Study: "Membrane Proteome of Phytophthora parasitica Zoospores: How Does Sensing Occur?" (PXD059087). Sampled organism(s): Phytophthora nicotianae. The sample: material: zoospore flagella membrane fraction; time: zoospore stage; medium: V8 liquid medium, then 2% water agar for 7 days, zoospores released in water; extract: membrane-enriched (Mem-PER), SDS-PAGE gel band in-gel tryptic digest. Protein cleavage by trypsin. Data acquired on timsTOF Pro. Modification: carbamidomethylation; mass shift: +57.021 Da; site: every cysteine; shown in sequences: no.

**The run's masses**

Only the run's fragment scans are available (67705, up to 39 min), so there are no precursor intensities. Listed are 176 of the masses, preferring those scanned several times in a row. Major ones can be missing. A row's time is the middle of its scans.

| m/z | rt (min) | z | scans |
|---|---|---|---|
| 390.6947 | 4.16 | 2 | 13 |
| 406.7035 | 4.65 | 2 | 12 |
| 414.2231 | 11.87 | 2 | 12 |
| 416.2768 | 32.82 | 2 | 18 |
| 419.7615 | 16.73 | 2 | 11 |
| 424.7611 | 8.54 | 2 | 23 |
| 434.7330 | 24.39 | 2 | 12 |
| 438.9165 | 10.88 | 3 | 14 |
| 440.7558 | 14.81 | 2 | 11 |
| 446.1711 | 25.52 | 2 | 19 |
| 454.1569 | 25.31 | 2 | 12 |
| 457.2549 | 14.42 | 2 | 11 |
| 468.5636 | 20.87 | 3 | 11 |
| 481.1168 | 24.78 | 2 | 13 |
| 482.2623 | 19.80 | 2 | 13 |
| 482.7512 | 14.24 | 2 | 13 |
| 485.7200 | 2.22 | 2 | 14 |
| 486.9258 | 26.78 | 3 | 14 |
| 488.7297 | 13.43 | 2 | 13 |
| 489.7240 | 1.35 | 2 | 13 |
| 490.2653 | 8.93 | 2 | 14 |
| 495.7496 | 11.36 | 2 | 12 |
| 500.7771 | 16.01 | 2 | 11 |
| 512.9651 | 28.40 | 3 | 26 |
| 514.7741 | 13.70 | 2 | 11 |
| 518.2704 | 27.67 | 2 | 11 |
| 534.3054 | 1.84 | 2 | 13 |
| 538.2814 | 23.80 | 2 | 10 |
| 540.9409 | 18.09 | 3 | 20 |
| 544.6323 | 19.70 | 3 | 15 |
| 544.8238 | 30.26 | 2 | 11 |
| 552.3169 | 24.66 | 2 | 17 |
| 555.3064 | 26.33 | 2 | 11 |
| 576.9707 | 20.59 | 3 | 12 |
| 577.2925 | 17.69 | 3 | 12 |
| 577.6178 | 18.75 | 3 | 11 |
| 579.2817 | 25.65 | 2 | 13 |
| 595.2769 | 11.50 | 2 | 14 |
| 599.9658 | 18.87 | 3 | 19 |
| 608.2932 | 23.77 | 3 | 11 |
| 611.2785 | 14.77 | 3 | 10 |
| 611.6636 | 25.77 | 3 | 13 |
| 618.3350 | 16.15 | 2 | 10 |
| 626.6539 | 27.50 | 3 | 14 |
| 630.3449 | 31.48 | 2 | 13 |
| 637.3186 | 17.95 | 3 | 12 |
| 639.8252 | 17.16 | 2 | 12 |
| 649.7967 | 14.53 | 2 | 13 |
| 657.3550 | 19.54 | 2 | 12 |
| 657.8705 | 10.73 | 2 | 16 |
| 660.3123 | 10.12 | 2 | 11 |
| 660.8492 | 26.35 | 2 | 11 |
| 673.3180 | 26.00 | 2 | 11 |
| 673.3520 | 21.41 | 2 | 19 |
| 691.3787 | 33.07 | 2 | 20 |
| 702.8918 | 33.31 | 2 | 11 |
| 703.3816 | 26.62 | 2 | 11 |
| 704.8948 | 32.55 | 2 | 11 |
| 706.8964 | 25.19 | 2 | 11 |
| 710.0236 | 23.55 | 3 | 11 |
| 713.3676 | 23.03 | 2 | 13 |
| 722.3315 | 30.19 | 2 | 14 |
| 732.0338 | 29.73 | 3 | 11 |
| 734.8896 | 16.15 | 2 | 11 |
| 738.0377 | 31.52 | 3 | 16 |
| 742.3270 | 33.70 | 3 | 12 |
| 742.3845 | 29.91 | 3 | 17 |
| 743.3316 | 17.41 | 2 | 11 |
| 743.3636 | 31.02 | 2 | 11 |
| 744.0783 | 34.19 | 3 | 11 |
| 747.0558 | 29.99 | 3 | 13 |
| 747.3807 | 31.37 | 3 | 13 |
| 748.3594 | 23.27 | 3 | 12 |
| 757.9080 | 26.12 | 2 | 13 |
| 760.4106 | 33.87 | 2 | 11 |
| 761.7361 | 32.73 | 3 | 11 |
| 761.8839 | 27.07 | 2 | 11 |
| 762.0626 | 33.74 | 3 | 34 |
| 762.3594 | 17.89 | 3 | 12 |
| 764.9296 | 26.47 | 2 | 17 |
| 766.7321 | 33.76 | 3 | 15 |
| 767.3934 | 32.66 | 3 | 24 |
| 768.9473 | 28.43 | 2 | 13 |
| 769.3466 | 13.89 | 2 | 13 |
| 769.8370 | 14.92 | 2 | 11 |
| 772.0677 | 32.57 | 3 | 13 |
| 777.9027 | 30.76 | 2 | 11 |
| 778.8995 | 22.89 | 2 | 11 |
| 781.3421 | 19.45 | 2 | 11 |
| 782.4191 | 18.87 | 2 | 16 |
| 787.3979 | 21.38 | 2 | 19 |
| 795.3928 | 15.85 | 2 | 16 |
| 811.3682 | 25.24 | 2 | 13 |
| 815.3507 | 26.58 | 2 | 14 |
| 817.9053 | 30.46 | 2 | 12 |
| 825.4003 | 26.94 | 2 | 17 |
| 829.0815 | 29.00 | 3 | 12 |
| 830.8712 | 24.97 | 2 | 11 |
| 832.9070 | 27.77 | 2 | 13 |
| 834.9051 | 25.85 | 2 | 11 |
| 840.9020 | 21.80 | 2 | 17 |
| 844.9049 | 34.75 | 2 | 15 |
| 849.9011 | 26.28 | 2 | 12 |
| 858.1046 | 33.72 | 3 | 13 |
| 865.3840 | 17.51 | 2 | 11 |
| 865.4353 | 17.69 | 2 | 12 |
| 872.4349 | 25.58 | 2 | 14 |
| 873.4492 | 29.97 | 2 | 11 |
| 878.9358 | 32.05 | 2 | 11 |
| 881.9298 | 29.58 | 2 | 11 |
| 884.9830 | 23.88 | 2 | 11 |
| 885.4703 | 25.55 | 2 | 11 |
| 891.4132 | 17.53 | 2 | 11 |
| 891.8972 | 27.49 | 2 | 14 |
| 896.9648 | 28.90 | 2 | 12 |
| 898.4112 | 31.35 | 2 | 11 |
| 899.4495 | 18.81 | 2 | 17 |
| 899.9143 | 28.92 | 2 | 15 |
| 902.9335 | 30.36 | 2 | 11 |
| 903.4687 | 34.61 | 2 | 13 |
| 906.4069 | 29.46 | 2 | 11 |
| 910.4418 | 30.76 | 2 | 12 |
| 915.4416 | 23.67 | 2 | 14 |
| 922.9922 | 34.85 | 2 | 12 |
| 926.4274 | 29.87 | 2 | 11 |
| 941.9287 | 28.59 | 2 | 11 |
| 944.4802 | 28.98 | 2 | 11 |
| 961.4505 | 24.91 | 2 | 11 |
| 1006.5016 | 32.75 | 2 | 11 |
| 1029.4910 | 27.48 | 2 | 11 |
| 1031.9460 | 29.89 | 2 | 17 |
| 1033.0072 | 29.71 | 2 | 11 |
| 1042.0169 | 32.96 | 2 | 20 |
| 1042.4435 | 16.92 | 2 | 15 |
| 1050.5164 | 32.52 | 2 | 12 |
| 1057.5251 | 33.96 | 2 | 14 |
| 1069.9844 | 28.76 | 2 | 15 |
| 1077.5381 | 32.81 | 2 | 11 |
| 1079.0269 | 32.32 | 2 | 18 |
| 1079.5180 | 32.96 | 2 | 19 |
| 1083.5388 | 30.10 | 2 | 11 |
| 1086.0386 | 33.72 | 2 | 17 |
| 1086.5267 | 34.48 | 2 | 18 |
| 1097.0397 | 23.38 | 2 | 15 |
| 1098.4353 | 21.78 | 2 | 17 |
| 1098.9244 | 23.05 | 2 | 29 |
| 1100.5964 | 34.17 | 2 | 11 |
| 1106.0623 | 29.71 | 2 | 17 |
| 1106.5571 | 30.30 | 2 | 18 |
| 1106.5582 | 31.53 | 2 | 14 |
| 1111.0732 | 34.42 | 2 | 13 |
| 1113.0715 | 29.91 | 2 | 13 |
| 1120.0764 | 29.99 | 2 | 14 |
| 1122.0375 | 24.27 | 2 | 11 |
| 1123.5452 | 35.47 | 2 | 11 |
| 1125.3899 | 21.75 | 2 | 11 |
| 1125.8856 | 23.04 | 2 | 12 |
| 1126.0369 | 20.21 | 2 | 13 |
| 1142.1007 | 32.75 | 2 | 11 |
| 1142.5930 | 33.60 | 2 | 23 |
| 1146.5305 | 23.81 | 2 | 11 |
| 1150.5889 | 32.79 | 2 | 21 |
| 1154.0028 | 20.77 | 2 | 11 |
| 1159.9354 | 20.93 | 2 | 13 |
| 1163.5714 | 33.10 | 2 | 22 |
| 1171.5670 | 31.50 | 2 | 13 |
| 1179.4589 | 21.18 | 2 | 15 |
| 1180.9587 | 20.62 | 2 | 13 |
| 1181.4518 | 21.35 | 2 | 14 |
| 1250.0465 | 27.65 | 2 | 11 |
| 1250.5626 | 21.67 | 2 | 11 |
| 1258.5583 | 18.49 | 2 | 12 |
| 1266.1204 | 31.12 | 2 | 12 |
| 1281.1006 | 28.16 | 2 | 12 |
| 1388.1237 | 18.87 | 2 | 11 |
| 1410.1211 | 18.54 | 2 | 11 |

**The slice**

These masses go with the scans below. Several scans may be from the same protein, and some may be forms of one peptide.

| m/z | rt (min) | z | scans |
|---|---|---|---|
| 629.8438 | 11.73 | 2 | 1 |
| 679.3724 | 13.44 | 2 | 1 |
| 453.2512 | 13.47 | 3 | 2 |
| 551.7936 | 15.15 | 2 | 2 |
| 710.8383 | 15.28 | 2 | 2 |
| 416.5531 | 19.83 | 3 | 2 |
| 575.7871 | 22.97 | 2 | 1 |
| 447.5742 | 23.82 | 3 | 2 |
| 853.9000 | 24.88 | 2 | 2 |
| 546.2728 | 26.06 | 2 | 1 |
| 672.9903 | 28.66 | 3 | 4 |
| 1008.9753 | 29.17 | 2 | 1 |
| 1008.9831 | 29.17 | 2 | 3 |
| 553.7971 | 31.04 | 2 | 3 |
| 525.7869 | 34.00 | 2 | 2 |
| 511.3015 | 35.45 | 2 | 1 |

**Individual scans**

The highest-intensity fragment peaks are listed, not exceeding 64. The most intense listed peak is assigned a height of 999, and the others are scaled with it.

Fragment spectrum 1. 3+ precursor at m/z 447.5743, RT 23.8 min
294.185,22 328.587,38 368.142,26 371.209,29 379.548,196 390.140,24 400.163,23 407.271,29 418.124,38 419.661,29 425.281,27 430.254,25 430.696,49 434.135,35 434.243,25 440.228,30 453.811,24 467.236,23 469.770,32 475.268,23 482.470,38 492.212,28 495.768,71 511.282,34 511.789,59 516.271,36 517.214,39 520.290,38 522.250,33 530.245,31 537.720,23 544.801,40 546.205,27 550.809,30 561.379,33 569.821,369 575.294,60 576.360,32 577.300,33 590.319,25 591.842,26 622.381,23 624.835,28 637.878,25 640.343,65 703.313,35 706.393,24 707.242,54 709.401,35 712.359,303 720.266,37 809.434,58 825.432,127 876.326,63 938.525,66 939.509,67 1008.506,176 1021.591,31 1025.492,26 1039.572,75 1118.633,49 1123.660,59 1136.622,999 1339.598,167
Shortlist:
1. GFPTLLHFSHGK: 99%
Ion assignments: {"575.294": "y(5)", "712.359": "y(6) +H", "825.432": "y(7) +L", "938.525": "y(8) +L", "469.770": "y(8)++", "1039.572": "y(9) +T", "520.290": "y(9)++", "1136.622": "y(10) +P", "379.548": "y(10)+++", "511.282": "y(9)-H2O++", "425.281": "internal-PTLL", "709.401": "internal-PTLLHF"}

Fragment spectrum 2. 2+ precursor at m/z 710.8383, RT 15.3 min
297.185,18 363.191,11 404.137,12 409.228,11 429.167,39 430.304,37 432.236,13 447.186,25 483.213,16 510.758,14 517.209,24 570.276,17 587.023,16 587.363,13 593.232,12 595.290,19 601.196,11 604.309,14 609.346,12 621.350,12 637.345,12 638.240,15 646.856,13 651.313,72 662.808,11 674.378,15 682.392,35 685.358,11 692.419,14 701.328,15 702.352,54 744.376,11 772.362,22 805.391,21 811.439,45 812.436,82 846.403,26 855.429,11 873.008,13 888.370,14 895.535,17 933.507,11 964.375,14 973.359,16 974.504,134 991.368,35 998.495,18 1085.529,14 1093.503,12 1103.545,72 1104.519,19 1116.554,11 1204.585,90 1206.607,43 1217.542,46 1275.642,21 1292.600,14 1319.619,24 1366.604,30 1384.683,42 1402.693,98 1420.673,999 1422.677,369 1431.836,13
Shortlist:
1. TDTEYEDHLIGK: 99%
Ion assignments: {"430.304": "y(4)", "682.392": "y(6) +DH", "811.439": "y(7) +E", "974.504": "y(8) +Y", "1103.545": "y(9) +E", "1204.585": "y(10) +T", "1319.619": "y(11) +D", "991.368": "b(8)", "1217.542": "b(10) +LI", "1085.529": "y(9)-H2O", "651.313": "y(11)-H2O++", "429.167": "b(4)-H2O", "973.359": "b(8)-H2O", "1420.673": "precursor"}

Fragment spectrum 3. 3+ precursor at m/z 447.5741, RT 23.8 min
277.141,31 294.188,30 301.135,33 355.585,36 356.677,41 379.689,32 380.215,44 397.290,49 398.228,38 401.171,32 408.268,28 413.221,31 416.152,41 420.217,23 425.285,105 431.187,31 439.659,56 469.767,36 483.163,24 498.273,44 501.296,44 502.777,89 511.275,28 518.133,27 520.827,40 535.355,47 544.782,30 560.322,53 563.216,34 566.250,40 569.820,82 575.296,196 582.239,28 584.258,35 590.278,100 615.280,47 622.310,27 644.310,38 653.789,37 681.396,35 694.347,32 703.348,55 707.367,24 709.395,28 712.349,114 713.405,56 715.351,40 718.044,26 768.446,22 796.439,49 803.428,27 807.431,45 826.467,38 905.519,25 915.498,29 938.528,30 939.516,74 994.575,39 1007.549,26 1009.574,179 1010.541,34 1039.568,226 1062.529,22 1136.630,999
Same precursor as scan 1 and at about the same time. The peaks in common include scan 1's y(5), y(6), y(8), y(8)++, y(9) and y(10).
Shortlist:
1. GFPTLLHFSHGK: 99%
Ion assignments: {"575.296": "y(5)", "712.349": "y(6) +H", "356.677": "y(6)++", "413.221": "y(7)++ +L", "938.528": "y(8) +L", "469.767": "y(8)++", "1039.568": "y(9) +T", "1136.630": "y(10) +P", "694.347": "y(6)-H2O", "807.431": "y(7)-H2O", "511.275": "y(9)-H2O++", "498.273": "b(5)-H2O"}

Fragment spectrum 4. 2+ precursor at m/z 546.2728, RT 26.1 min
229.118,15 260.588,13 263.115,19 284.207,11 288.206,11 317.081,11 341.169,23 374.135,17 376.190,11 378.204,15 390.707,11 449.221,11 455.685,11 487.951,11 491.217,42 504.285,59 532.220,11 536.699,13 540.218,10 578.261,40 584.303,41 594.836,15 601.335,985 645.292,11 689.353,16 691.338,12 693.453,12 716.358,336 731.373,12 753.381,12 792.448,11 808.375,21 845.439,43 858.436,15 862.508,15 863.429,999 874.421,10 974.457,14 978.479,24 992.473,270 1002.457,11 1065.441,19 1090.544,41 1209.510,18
Shortlist:
1. VEFDPSELR: 99%
Ion assignments: {"288.206": "y(2) +LR", "504.285": "y(4) +SE", "601.335": "y(5) +P", "716.358": "y(6) +D", "863.429": "y(7) +F", "992.473": "y(8) +E", "229.118": "b(2) +VE", "376.190": "b(3) +F", "491.217": "b(4) +D", "584.303": "y(5)-NH3", "974.457": "y(8)-H2O"}

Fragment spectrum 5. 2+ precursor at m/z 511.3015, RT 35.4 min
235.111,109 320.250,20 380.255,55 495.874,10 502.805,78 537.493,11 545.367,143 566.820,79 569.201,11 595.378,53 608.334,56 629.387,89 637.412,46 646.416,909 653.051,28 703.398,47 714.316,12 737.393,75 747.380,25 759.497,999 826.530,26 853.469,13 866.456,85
Shortlist:
1. DFITLLATK: 99%
Ion assignments: {"545.367": "y(5)", "646.416": "y(6) +T", "759.497": "y(7) +I", "380.255": "y(7)++", "703.398": "b(6)", "629.387": "y(6)-NH3", "235.111": "a(2)"}

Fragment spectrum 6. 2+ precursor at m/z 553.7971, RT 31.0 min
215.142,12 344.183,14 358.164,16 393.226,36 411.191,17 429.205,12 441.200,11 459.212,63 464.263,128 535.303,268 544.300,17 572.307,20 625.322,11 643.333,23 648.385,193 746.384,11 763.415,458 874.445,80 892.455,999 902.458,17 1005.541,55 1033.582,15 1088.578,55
Shortlist:
1. TLEDLAAFAR: 99%
Ion assignments: {"393.226": "y(3) +FAR", "464.263": "y(4) +A", "535.303": "y(5) +A", "648.385": "y(6) +L", "763.415": "y(7) +D", "892.455": "y(8) +E", "1005.541": "y(9) +L", "215.142": "b(2) +TL", "344.183": "b(3) +E", "459.212": "b(4) +D", "643.333": "b(6) +LA", "746.384": "y(7)-NH3", "874.445": "y(8)-H2O", "441.200": "b(4)-H2O", "625.322": "b(6)-H2O", "358.164": "internal-LED"}

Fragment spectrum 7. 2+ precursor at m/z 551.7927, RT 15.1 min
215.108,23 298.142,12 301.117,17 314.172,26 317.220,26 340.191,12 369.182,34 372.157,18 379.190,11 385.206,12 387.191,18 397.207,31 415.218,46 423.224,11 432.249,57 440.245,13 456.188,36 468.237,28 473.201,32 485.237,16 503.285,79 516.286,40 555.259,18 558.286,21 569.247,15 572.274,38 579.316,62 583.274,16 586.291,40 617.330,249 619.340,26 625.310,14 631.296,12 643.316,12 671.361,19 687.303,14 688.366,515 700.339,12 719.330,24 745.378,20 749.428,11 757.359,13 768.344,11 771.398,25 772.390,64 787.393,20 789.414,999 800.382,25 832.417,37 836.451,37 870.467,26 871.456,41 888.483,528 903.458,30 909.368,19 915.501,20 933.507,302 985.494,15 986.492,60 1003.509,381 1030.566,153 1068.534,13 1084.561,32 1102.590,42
Shortlist:
1. VDVTANADLGK: 99%
Ion assignments: {"317.220": "y(3) +LGK", "432.249": "y(4) +D", "503.285": "y(5) +A", "617.330": "y(6) +N", "688.366": "y(7) +A", "789.414": "y(8) +T", "888.483": "y(9) +V", "1003.509": "y(10) +D", "314.172": "b(3) +VDV", "415.218": "b(4) +T", "771.398": "y(8)-H2O", "772.390": "y(8)-NH3", "870.467": "y(9)-H2O", "871.456": "y(9)-NH3", "985.494": "y(10)-H2O", "986.492": "y(10)-NH3", "397.207": "b(4)-H2O", "583.274": "b(6)-NH3", "301.117": "internal-NAD", "387.191": "internal-DVTA"}

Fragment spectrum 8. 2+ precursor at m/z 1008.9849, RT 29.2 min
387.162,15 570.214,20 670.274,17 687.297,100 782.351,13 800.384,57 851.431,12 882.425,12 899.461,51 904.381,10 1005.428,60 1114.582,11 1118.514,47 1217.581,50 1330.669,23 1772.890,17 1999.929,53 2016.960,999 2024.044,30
Shortlist:
1. DEAASNVIVLTNDDFEHK: 90%
Ion assignments: {"904.381": "y(7)", "1005.428": "y(8) +T", "1118.514": "y(9) +L", "1217.581": "y(10) +V", "1330.669": "y(11) +I", "851.431": "y(15)++", "1772.890": "y(16) +A", "687.297": "b(7)", "800.384": "b(8) +I", "899.461": "b(9) +V", "570.214": "b(6)-H2O", "670.274": "b(7)-NH3", "882.425": "b(9)-NH3", "2016.960": "precursor"}

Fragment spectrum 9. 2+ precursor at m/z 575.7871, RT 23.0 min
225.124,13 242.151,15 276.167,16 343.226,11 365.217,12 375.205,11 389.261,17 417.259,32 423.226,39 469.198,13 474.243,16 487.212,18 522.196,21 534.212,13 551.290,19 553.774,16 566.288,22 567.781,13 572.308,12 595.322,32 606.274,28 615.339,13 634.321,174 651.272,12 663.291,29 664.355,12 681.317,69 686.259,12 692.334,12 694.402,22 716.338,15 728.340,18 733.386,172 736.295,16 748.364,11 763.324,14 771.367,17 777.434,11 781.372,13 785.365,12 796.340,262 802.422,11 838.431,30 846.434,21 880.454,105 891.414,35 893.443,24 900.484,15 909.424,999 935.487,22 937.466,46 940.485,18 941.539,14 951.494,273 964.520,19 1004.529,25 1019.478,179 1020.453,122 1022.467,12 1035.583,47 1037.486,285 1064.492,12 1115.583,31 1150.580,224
Shortlist:
1. IQLDEEFEK: 99%
Ion assignments: {"423.226": "y(3) +FEK", "681.317": "y(5) +EE", "796.340": "y(6) +D", "909.424": "y(7) +L", "1037.486": "y(8) +Q", "242.151": "b(2) +IQ", "891.414": "y(7)-H2O", "1019.478": "y(8)-H2O", "1020.453": "y(8)-NH3", "225.124": "b(2)-NH3"}

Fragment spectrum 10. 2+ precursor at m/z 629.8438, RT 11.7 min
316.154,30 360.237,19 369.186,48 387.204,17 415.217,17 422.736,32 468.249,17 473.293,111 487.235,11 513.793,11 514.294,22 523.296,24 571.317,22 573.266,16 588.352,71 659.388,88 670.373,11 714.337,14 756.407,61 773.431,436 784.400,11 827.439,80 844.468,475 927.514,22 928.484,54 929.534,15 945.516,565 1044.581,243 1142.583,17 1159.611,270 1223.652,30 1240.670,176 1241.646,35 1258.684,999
Compared with scan 7, the neutral mass is about 156.10 Da heavier. Recurring here: that scan's b(4). Shifted by that mass: scan 7's y(4) to 588.352 (y(5) here), y(5) to 659.388 (y(6) here), y(6) to 773.431 (y(7) here), y(7) to 844.468 (y(8) here), y(8) to 945.516 (y(9) here).
Shortlist:
1. VDVTANADLGKR: 99%
Ion assignments: {"360.237": "y(3) +GKR", "588.352": "y(5) +DL", "659.388": "y(6) +A", "773.431": "y(7) +N", "844.468": "y(8) +A", "422.736": "y(8)++", "945.516": "y(9) +T", "1044.581": "y(10) +V", "1159.611": "y(11) +D", "415.217": "b(4)", "571.317": "y(5)-NH3", "756.407": "y(7)-NH3", "827.439": "y(8)-NH3", "927.514": "y(9)-H2O", "928.484": "y(9)-NH3", "513.793": "y(10)-H2O++", "1142.583": "y(11)-NH3", "468.249": "b(5)-H2O", "1258.684": "precursor", "316.154": "internal-DVT"}

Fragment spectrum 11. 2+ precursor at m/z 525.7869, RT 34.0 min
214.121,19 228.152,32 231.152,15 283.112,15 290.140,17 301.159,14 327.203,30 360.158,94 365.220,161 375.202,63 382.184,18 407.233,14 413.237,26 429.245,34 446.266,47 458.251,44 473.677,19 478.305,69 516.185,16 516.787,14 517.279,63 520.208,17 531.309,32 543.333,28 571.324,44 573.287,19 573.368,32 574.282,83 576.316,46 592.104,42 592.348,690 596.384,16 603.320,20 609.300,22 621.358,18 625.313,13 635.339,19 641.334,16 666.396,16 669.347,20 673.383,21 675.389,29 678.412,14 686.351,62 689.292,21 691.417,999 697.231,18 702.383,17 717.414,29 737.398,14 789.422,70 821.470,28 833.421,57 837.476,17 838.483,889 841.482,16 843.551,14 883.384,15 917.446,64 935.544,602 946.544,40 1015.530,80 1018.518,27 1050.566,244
Shortlist:
1. DPFVNIFAK: 99%
Ion assignments: {"365.220": "y(3) +FAK", "478.305": "y(4) +I", "592.348": "y(5) +N", "691.417": "y(6) +V", "838.483": "y(7) +F", "935.544": "y(8) +P", "360.158": "b(3) +DPF", "686.351": "b(6) +VNI", "833.421": "b(7) +F", "821.470": "y(7)-NH3", "516.787": "precursor-H2O++", "517.279": "precursor-NH3++", "1050.566": "precursor", "214.121": "internal-VN", "327.203": "internal-VNI", "375.202": "internal-NIF", "571.324": "internal-PFVNI"}

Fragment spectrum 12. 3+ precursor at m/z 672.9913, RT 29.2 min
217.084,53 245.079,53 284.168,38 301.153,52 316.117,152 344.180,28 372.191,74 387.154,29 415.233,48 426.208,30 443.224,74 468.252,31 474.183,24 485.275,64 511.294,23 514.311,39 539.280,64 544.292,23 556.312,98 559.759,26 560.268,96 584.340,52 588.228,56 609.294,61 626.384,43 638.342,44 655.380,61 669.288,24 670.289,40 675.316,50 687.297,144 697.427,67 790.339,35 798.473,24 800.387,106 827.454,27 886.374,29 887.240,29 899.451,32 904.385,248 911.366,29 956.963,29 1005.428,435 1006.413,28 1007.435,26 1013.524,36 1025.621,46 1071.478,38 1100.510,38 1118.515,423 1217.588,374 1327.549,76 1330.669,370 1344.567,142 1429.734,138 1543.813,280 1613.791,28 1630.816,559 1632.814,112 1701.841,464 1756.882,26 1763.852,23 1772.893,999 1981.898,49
Same neutral mass as scan 8, at another charge and at about the same time. The peaks in common include that scan's b(8), b(9), y(7), y(8), y(9), y(10), y(11) and y(16).
Shortlist:
1. DEAASNVIVLTNDDFEHK: 99%
Ion assignments: {"284.168": "y(2) +HK", "675.316": "y(5) +DFE", "790.339": "y(6) +D", "904.385": "y(7) +N", "1005.428": "y(8) +T", "1118.515": "y(9) +L", "559.759": "y(9)++", "1217.588": "y(10) +V", "609.294": "y(10)++", "1330.669": "y(11) +I", "1429.734": "y(12) +V", "1630.816": "y(14) +SN", "1701.841": "y(15) +A", "1772.893": "y(16) +A", "245.079": "b(2) +DE", "316.117": "b(3) +A", "387.154": "b(4) +A", "474.183": "b(5) +S", "588.228": "b(6) +N", "687.297": "b(7) +V", "800.387": "b(8) +I", "899.451": "b(9) +V", "886.374": "y(7)-H2O", "1100.510": "y(9)-H2O", "1613.791": "y(14)-NH3", "669.288": "b(7)-H2O", "217.084": "a(2)", "301.153": "internal-SNV", "372.191": "internal-ASNV"}

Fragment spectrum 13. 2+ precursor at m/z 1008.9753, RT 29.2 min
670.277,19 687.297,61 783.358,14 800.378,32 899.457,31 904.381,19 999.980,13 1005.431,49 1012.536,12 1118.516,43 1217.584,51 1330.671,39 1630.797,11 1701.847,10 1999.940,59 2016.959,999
The same neutral mass as scan 12, at another charge and at about the same time. Shared peaks include that scan's b(9), y(7), y(8), y(9), y(10), y(11), y(14) and y(15).
Shortlist:
1. DEAASNVIVLTNDDFEHK: 90%
Ion assignments: {"904.381": "y(7)", "1005.431": "y(8) +T", "1118.516": "y(9) +L", "1217.584": "y(10) +V", "1330.671": "y(11) +I", "1630.797": "y(14) +SNV", "1701.847": "y(15) +A", "687.297": "b(7)", "800.378": "b(8) +I", "899.457": "b(9) +V", "1012.536": "b(10) +L", "670.277": "b(7)-NH3", "783.358": "b(8)-NH3", "999.980": "precursor-H2O++", "2016.959": "precursor"}

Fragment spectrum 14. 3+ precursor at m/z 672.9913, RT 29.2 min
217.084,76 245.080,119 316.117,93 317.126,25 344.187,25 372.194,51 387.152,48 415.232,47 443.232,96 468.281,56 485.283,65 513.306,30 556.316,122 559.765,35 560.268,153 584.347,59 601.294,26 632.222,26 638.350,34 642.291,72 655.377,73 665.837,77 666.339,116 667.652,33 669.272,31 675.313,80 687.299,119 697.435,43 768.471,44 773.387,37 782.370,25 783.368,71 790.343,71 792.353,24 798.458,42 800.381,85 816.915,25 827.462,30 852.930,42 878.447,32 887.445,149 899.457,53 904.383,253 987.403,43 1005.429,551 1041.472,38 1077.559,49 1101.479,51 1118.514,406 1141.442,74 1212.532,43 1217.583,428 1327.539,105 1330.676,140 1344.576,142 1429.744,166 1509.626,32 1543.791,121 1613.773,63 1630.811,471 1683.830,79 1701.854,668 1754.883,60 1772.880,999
The same precursor as scan 12 and at about the same time. The peaks in common include that scan's y(9), y(9)++, y(10), y(11), y(12), y(14), y(15) and y(16).
Shortlist:
1. DEAASNVIVLTNDDFEHK: 99%
Ion assignments: {"675.313": "y(5)", "790.343": "y(6) +D", "904.383": "y(7) +N", "1005.429": "y(8) +T", "1118.514": "y(9) +L", "559.765": "y(9)++", "1217.583": "y(10) +V", "1330.676": "y(11) +I", "665.837": "y(11)++", "1429.744": "y(12) +V", "1543.791": "y(13) +N", "1630.811": "y(14) +S", "1701.854": "y(15) +A", "1772.880": "y(16) +A", "245.080": "b(2) +DE", "316.117": "b(3) +A", "387.152": "b(4) +A", "687.299": "b(7) +SNV", "800.381": "b(8) +I", "899.457": "b(9) +V", "987.403": "y(8)-H2O", "1101.479": "y(9)-NH3", "1613.773": "y(14)-NH3", "1683.830": "y(15)-H2O", "1754.883": "y(16)-H2O", "878.447": "y(16)-NH3++", "782.370": "b(8)-H2O", "783.368": "b(8)-NH3", "217.084": "a(2)", "666.339": "y(11)++ isotope"}

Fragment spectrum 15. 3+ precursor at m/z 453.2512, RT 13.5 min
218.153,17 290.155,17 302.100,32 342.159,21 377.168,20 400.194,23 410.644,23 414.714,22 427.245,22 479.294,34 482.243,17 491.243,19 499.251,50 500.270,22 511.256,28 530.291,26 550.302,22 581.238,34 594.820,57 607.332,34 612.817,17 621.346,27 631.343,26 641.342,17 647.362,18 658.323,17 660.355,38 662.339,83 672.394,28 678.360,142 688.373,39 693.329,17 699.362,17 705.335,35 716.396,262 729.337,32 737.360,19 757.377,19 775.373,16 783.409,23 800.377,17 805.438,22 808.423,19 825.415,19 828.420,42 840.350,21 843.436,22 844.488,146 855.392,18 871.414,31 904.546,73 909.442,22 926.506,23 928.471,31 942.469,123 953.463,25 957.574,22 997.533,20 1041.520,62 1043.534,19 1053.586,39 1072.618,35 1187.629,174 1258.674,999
Shortlist:
1. VADDLKGEVNVAK: 99%
Ion assignments: {"218.153": "y(2) +AK", "716.396": "y(7)", "844.488": "y(8) +K", "957.574": "y(9) +L", "479.294": "y(9)++", "1072.618": "y(10) +D", "1187.629": "y(11) +D", "1258.674": "y(12) +A", "699.362": "b(7)", "828.420": "b(8) +E", "414.714": "b(8)++", "1041.520": "b(10) +VN", "302.100": "internal-ADD"}

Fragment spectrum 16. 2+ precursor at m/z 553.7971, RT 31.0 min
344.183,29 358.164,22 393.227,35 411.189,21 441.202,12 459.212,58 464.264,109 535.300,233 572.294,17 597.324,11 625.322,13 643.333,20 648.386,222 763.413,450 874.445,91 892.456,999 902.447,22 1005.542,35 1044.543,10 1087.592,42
The same precursor as scan 6 and at about the same time. Shared peaks include that scan's b(6), y(3), y(4), y(5), y(6), y(7), y(8) and y(9).
Shortlist:
1. TLEDLAAFAR: 99%
Ion assignments: {"393.227": "y(3) +FAR", "464.264": "y(4) +A", "535.300": "y(5) +A", "648.386": "y(6) +L", "763.413": "y(7) +D", "892.456": "y(8) +E", "1005.542": "y(9) +L", "344.183": "b(3) +TLE", "459.212": "b(4) +D", "572.294": "b(5) +L", "643.333": "b(6) +A", "874.445": "y(8)-H2O", "441.202": "b(4)-H2O", "625.322": "b(6)-H2O", "358.164": "internal-LED"}

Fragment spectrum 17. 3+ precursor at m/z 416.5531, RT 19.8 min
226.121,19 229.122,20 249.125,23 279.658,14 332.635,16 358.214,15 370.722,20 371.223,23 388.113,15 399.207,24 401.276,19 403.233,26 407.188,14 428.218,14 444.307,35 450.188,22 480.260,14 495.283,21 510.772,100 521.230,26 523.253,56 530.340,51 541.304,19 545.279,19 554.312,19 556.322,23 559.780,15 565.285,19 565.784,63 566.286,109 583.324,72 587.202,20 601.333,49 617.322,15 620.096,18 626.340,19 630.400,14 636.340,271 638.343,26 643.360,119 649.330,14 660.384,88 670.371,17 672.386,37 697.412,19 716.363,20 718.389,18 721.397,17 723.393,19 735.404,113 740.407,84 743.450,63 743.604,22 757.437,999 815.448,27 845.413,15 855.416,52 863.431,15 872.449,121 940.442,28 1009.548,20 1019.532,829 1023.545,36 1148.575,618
Compared with scan 4, the neutral mass is about 156.11 Da heavier. The peaks in common include that scan's b(2). Moved by the same mass: scan 4's y(2) to 444.307 (y(3) here), y(4) to 660.384 (y(5) here), y(5) to 757.437 (y(6) here), y(7) to 1019.532 (y(8) here), y(8) to 1148.575 (y(9) here).
Shortlist:
1. VEFDPSELRR: 99%
Ion assignments: {"444.307": "y(3) +LRR", "660.384": "y(5) +SE", "757.437": "y(6) +P", "1019.532": "y(8) +FD", "1148.575": "y(9) +E", "229.122": "b(2) +VE", "556.322": "y(4)-NH3", "643.360": "y(5)-NH3", "740.407": "y(6)-NH3", "428.218": "y(7)-NH3++", "565.784": "y(9)-H2O++", "583.324": "internal-PSELR"}

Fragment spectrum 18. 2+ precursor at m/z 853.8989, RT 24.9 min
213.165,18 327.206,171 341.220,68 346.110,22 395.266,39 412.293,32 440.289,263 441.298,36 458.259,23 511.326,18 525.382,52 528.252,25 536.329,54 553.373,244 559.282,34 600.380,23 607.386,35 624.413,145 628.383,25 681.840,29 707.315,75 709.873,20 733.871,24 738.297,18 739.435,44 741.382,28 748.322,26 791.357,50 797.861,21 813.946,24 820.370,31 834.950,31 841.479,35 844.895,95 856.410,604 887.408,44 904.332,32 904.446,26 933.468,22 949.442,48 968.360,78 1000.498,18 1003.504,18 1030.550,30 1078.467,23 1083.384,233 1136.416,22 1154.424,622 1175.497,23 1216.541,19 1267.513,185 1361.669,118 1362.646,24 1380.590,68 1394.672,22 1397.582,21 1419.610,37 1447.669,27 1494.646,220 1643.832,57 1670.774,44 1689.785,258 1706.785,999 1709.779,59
Shortlist:
1. IVNLIADDDDEEM[Oxidation]AK: 99%
Ion assignments: {"738.297": "y(6)", "968.360": "y(8) +DD", "1083.384": "y(9) +D", "1154.424": "y(10) +A", "1267.513": "y(11) +I", "1380.590": "y(12) +L", "1494.646": "y(13) +N", "213.165": "b(2) +IV", "327.206": "b(3) +N", "440.289": "b(4) +L", "553.373": "b(5) +I", "624.413": "b(6) +A", "739.435": "b(7) +D", "1136.416": "y(10)-H2O", "607.386": "b(6)-NH3", "412.293": "a(4)", "525.382": "a(5)", "844.895": "precursor-H2O++", "1706.785": "precursor", "341.220": "internal-NLI"}

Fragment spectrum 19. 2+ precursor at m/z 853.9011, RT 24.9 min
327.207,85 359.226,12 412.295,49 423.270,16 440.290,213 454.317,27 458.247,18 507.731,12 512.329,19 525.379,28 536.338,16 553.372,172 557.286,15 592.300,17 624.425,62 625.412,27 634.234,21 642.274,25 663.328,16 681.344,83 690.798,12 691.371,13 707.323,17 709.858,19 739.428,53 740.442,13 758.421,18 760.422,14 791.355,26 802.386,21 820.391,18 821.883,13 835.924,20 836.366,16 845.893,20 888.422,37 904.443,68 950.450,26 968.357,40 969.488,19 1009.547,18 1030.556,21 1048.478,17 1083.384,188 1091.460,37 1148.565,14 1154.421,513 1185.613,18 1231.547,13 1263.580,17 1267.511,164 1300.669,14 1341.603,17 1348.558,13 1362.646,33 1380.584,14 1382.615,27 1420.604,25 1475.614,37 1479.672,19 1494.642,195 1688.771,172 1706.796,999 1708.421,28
The same precursor as scan 18 and at about the same time. Recurring here: scan 18's b(5), b(7), y(8), y(9), y(10), y(11), y(12) and y(13).
Shortlist:
1. IVNLIADDDDEEM[Oxidation]AK: 99%
Ion assignments: {"968.357": "y(8)", "1083.384": "y(9) +D", "1154.421": "y(10) +A", "1267.511": "y(11) +I", "1380.584": "y(12) +L", "690.798": "y(12)++", "1494.642": "y(13) +N", "327.207": "b(3) +IVN", "440.290": "b(4) +L", "553.372": "b(5) +I", "739.428": "b(7) +AD", "969.488": "b(9) +DD", "423.270": "b(4)-NH3", "536.338": "b(5)-NH3", "412.295": "a(4)", "525.379": "a(5)", "1706.796": "precursor"}

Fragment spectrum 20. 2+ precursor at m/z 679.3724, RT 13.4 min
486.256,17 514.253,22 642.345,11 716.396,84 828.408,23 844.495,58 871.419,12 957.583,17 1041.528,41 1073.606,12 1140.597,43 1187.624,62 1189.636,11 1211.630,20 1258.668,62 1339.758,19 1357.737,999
The same neutral mass as scan 15, at another charge and at about the same time. Recurring here: scan 15's b(8), b(10), y(7), y(8), y(9), y(11) and y(12).
Shortlist:
1. VADDLKGEVNVAK: 99%
Ion assignments: {"716.396": "y(7)", "844.495": "y(8) +K", "957.583": "y(9) +L", "1187.624": "y(11) +DD", "1258.668": "y(12) +A", "514.253": "b(5)", "642.345": "b(6) +K", "828.408": "b(8) +GE", "1041.528": "b(10) +VN", "1140.597": "b(11) +V", "1211.630": "b(12) +A", "486.256": "a(5)", "1357.737": "precursor"}

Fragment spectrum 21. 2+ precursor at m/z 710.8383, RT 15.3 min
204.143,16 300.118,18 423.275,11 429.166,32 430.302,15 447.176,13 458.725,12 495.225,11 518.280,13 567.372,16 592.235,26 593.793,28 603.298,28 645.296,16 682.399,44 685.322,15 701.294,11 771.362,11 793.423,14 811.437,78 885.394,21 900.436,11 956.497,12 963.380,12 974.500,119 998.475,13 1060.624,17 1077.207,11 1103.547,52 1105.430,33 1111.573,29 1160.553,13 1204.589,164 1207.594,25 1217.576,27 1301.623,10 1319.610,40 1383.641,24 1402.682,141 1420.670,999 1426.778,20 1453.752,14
Same precursor as scan 2 and at about the same time. The peaks in common include scan 2's y(4), y(6), y(7), y(8), y(9), y(10) and y(11).
Shortlist:
1. TDTEYEDHLIGK: 99%
Ion assignments: {"430.302": "y(4)", "567.372": "y(5) +H", "682.399": "y(6) +D", "811.437": "y(7) +E", "974.500": "y(8) +Y", "1103.547": "y(9) +E", "1204.589": "y(10) +T", "1319.610": "y(11) +D", "447.176": "b(4)", "793.423": "y(7)-H2O", "956.497": "y(8)-H2O", "593.793": "y(10)-H2O++", "1301.623": "y(11)-H2O", "300.118": "b(3)-H2O", "429.166": "b(4)-H2O", "592.235": "b(5)-H2O", "1420.670": "precursor", "495.225": "internal-EDHL"}

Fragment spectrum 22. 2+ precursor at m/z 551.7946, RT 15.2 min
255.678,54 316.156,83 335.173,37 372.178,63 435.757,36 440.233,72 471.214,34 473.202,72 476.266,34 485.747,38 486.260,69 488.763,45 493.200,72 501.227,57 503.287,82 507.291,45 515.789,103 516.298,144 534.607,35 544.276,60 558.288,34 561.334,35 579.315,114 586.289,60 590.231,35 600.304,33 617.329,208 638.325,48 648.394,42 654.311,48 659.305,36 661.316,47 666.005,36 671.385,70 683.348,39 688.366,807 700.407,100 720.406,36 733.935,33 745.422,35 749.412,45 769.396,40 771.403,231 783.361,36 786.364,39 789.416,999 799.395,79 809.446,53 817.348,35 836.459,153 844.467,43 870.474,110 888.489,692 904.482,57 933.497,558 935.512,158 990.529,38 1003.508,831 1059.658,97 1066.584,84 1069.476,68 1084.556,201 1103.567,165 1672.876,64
Same precursor as scan 7 and at about the same time. The peaks in common include that scan's y(5), y(6), y(7), y(8), y(9) and y(10).
Shortlist:
1. VDVTANADLGK: 99%
Ion assignments: {"503.287": "y(5)", "617.329": "y(6) +N", "688.366": "y(7) +A", "789.416": "y(8) +T", "888.489": "y(9) +V", "1003.508": "y(10) +D", "486.260": "b(5)", "600.304": "b(6) +N", "786.364": "b(8) +AD", "771.403": "y(8)-H2O", "870.474": "y(9)-H2O", "654.311": "b(7)-NH3"}

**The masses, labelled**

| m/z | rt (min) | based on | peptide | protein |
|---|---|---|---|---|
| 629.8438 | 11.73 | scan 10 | VDVTANADLGKR | Disulfide-isomerase protein (W2HLE7) |
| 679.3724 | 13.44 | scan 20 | VADDLKGEVNVAK | Disulfide-isomerase protein (W2HLE7) |
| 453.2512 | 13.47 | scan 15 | VADDLKGEVNVAK | Disulfide-isomerase protein (W2HLE7) |
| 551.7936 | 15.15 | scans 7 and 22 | VDVTANADLGK | Disulfide-isomerase protein (W2HLE7) |
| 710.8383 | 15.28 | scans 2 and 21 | TDTEYEDHLIGK | Uncharacterized protein (W2KR86) |
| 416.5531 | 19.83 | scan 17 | VEFDPSELRR | Uncharacterized protein (W2KR86) |
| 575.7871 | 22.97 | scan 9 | IQLDEEFEK | Uncharacterized protein (W2KR86) |
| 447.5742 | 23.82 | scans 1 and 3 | GFPTLLHFSHGK | Disulfide-isomerase protein (W2HLE7) |
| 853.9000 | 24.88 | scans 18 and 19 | IVNLIADDDDEEM[Oxidation]AK | Uncharacterized protein (W2KR86) |
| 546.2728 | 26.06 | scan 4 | VEFDPSELR | Uncharacterized protein (W2KR86) |
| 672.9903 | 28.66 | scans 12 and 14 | DEAASNVIVLTNDDFEHK | Disulfide-isomerase protein (W2HLE7) |
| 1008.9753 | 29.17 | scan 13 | DEAASNVIVLTNDDFEHK | Disulfide-isomerase protein (W2HLE7) |
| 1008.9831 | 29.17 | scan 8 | DEAASNVIVLTNDDFEHK | Disulfide-isomerase protein (W2HLE7) |
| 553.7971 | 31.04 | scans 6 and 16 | TLEDLAAFAR | Disulfide-isomerase protein (W2HLE7) |
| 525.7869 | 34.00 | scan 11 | DPFVNIFAK | Uncharacterized protein (W2KR86) |
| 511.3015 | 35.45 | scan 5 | DFITLLATK | Disulfide-isomerase protein (W2HLE7) |

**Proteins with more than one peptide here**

- Scans 1, 3, 5, 6, 7, 8, 10, 12, 13, 14, 15, 16, 20 and 22: 7 peptides of Disulfide-isomerase protein (AM587_10004515, W2HLE7). These scans cover residues 24-41, 75-99, 104-115, 124-133 and 164-172 of its 210 residues.
- Scans 2, 4, 9, 11, 17, 18, 19 and 21: 6 peptides of Uncharacterized protein (L917_13127, W2KR86). These scans cover residues 32-40, 117-126, 152-160, 445-456 and 694-708 of its 723 residues.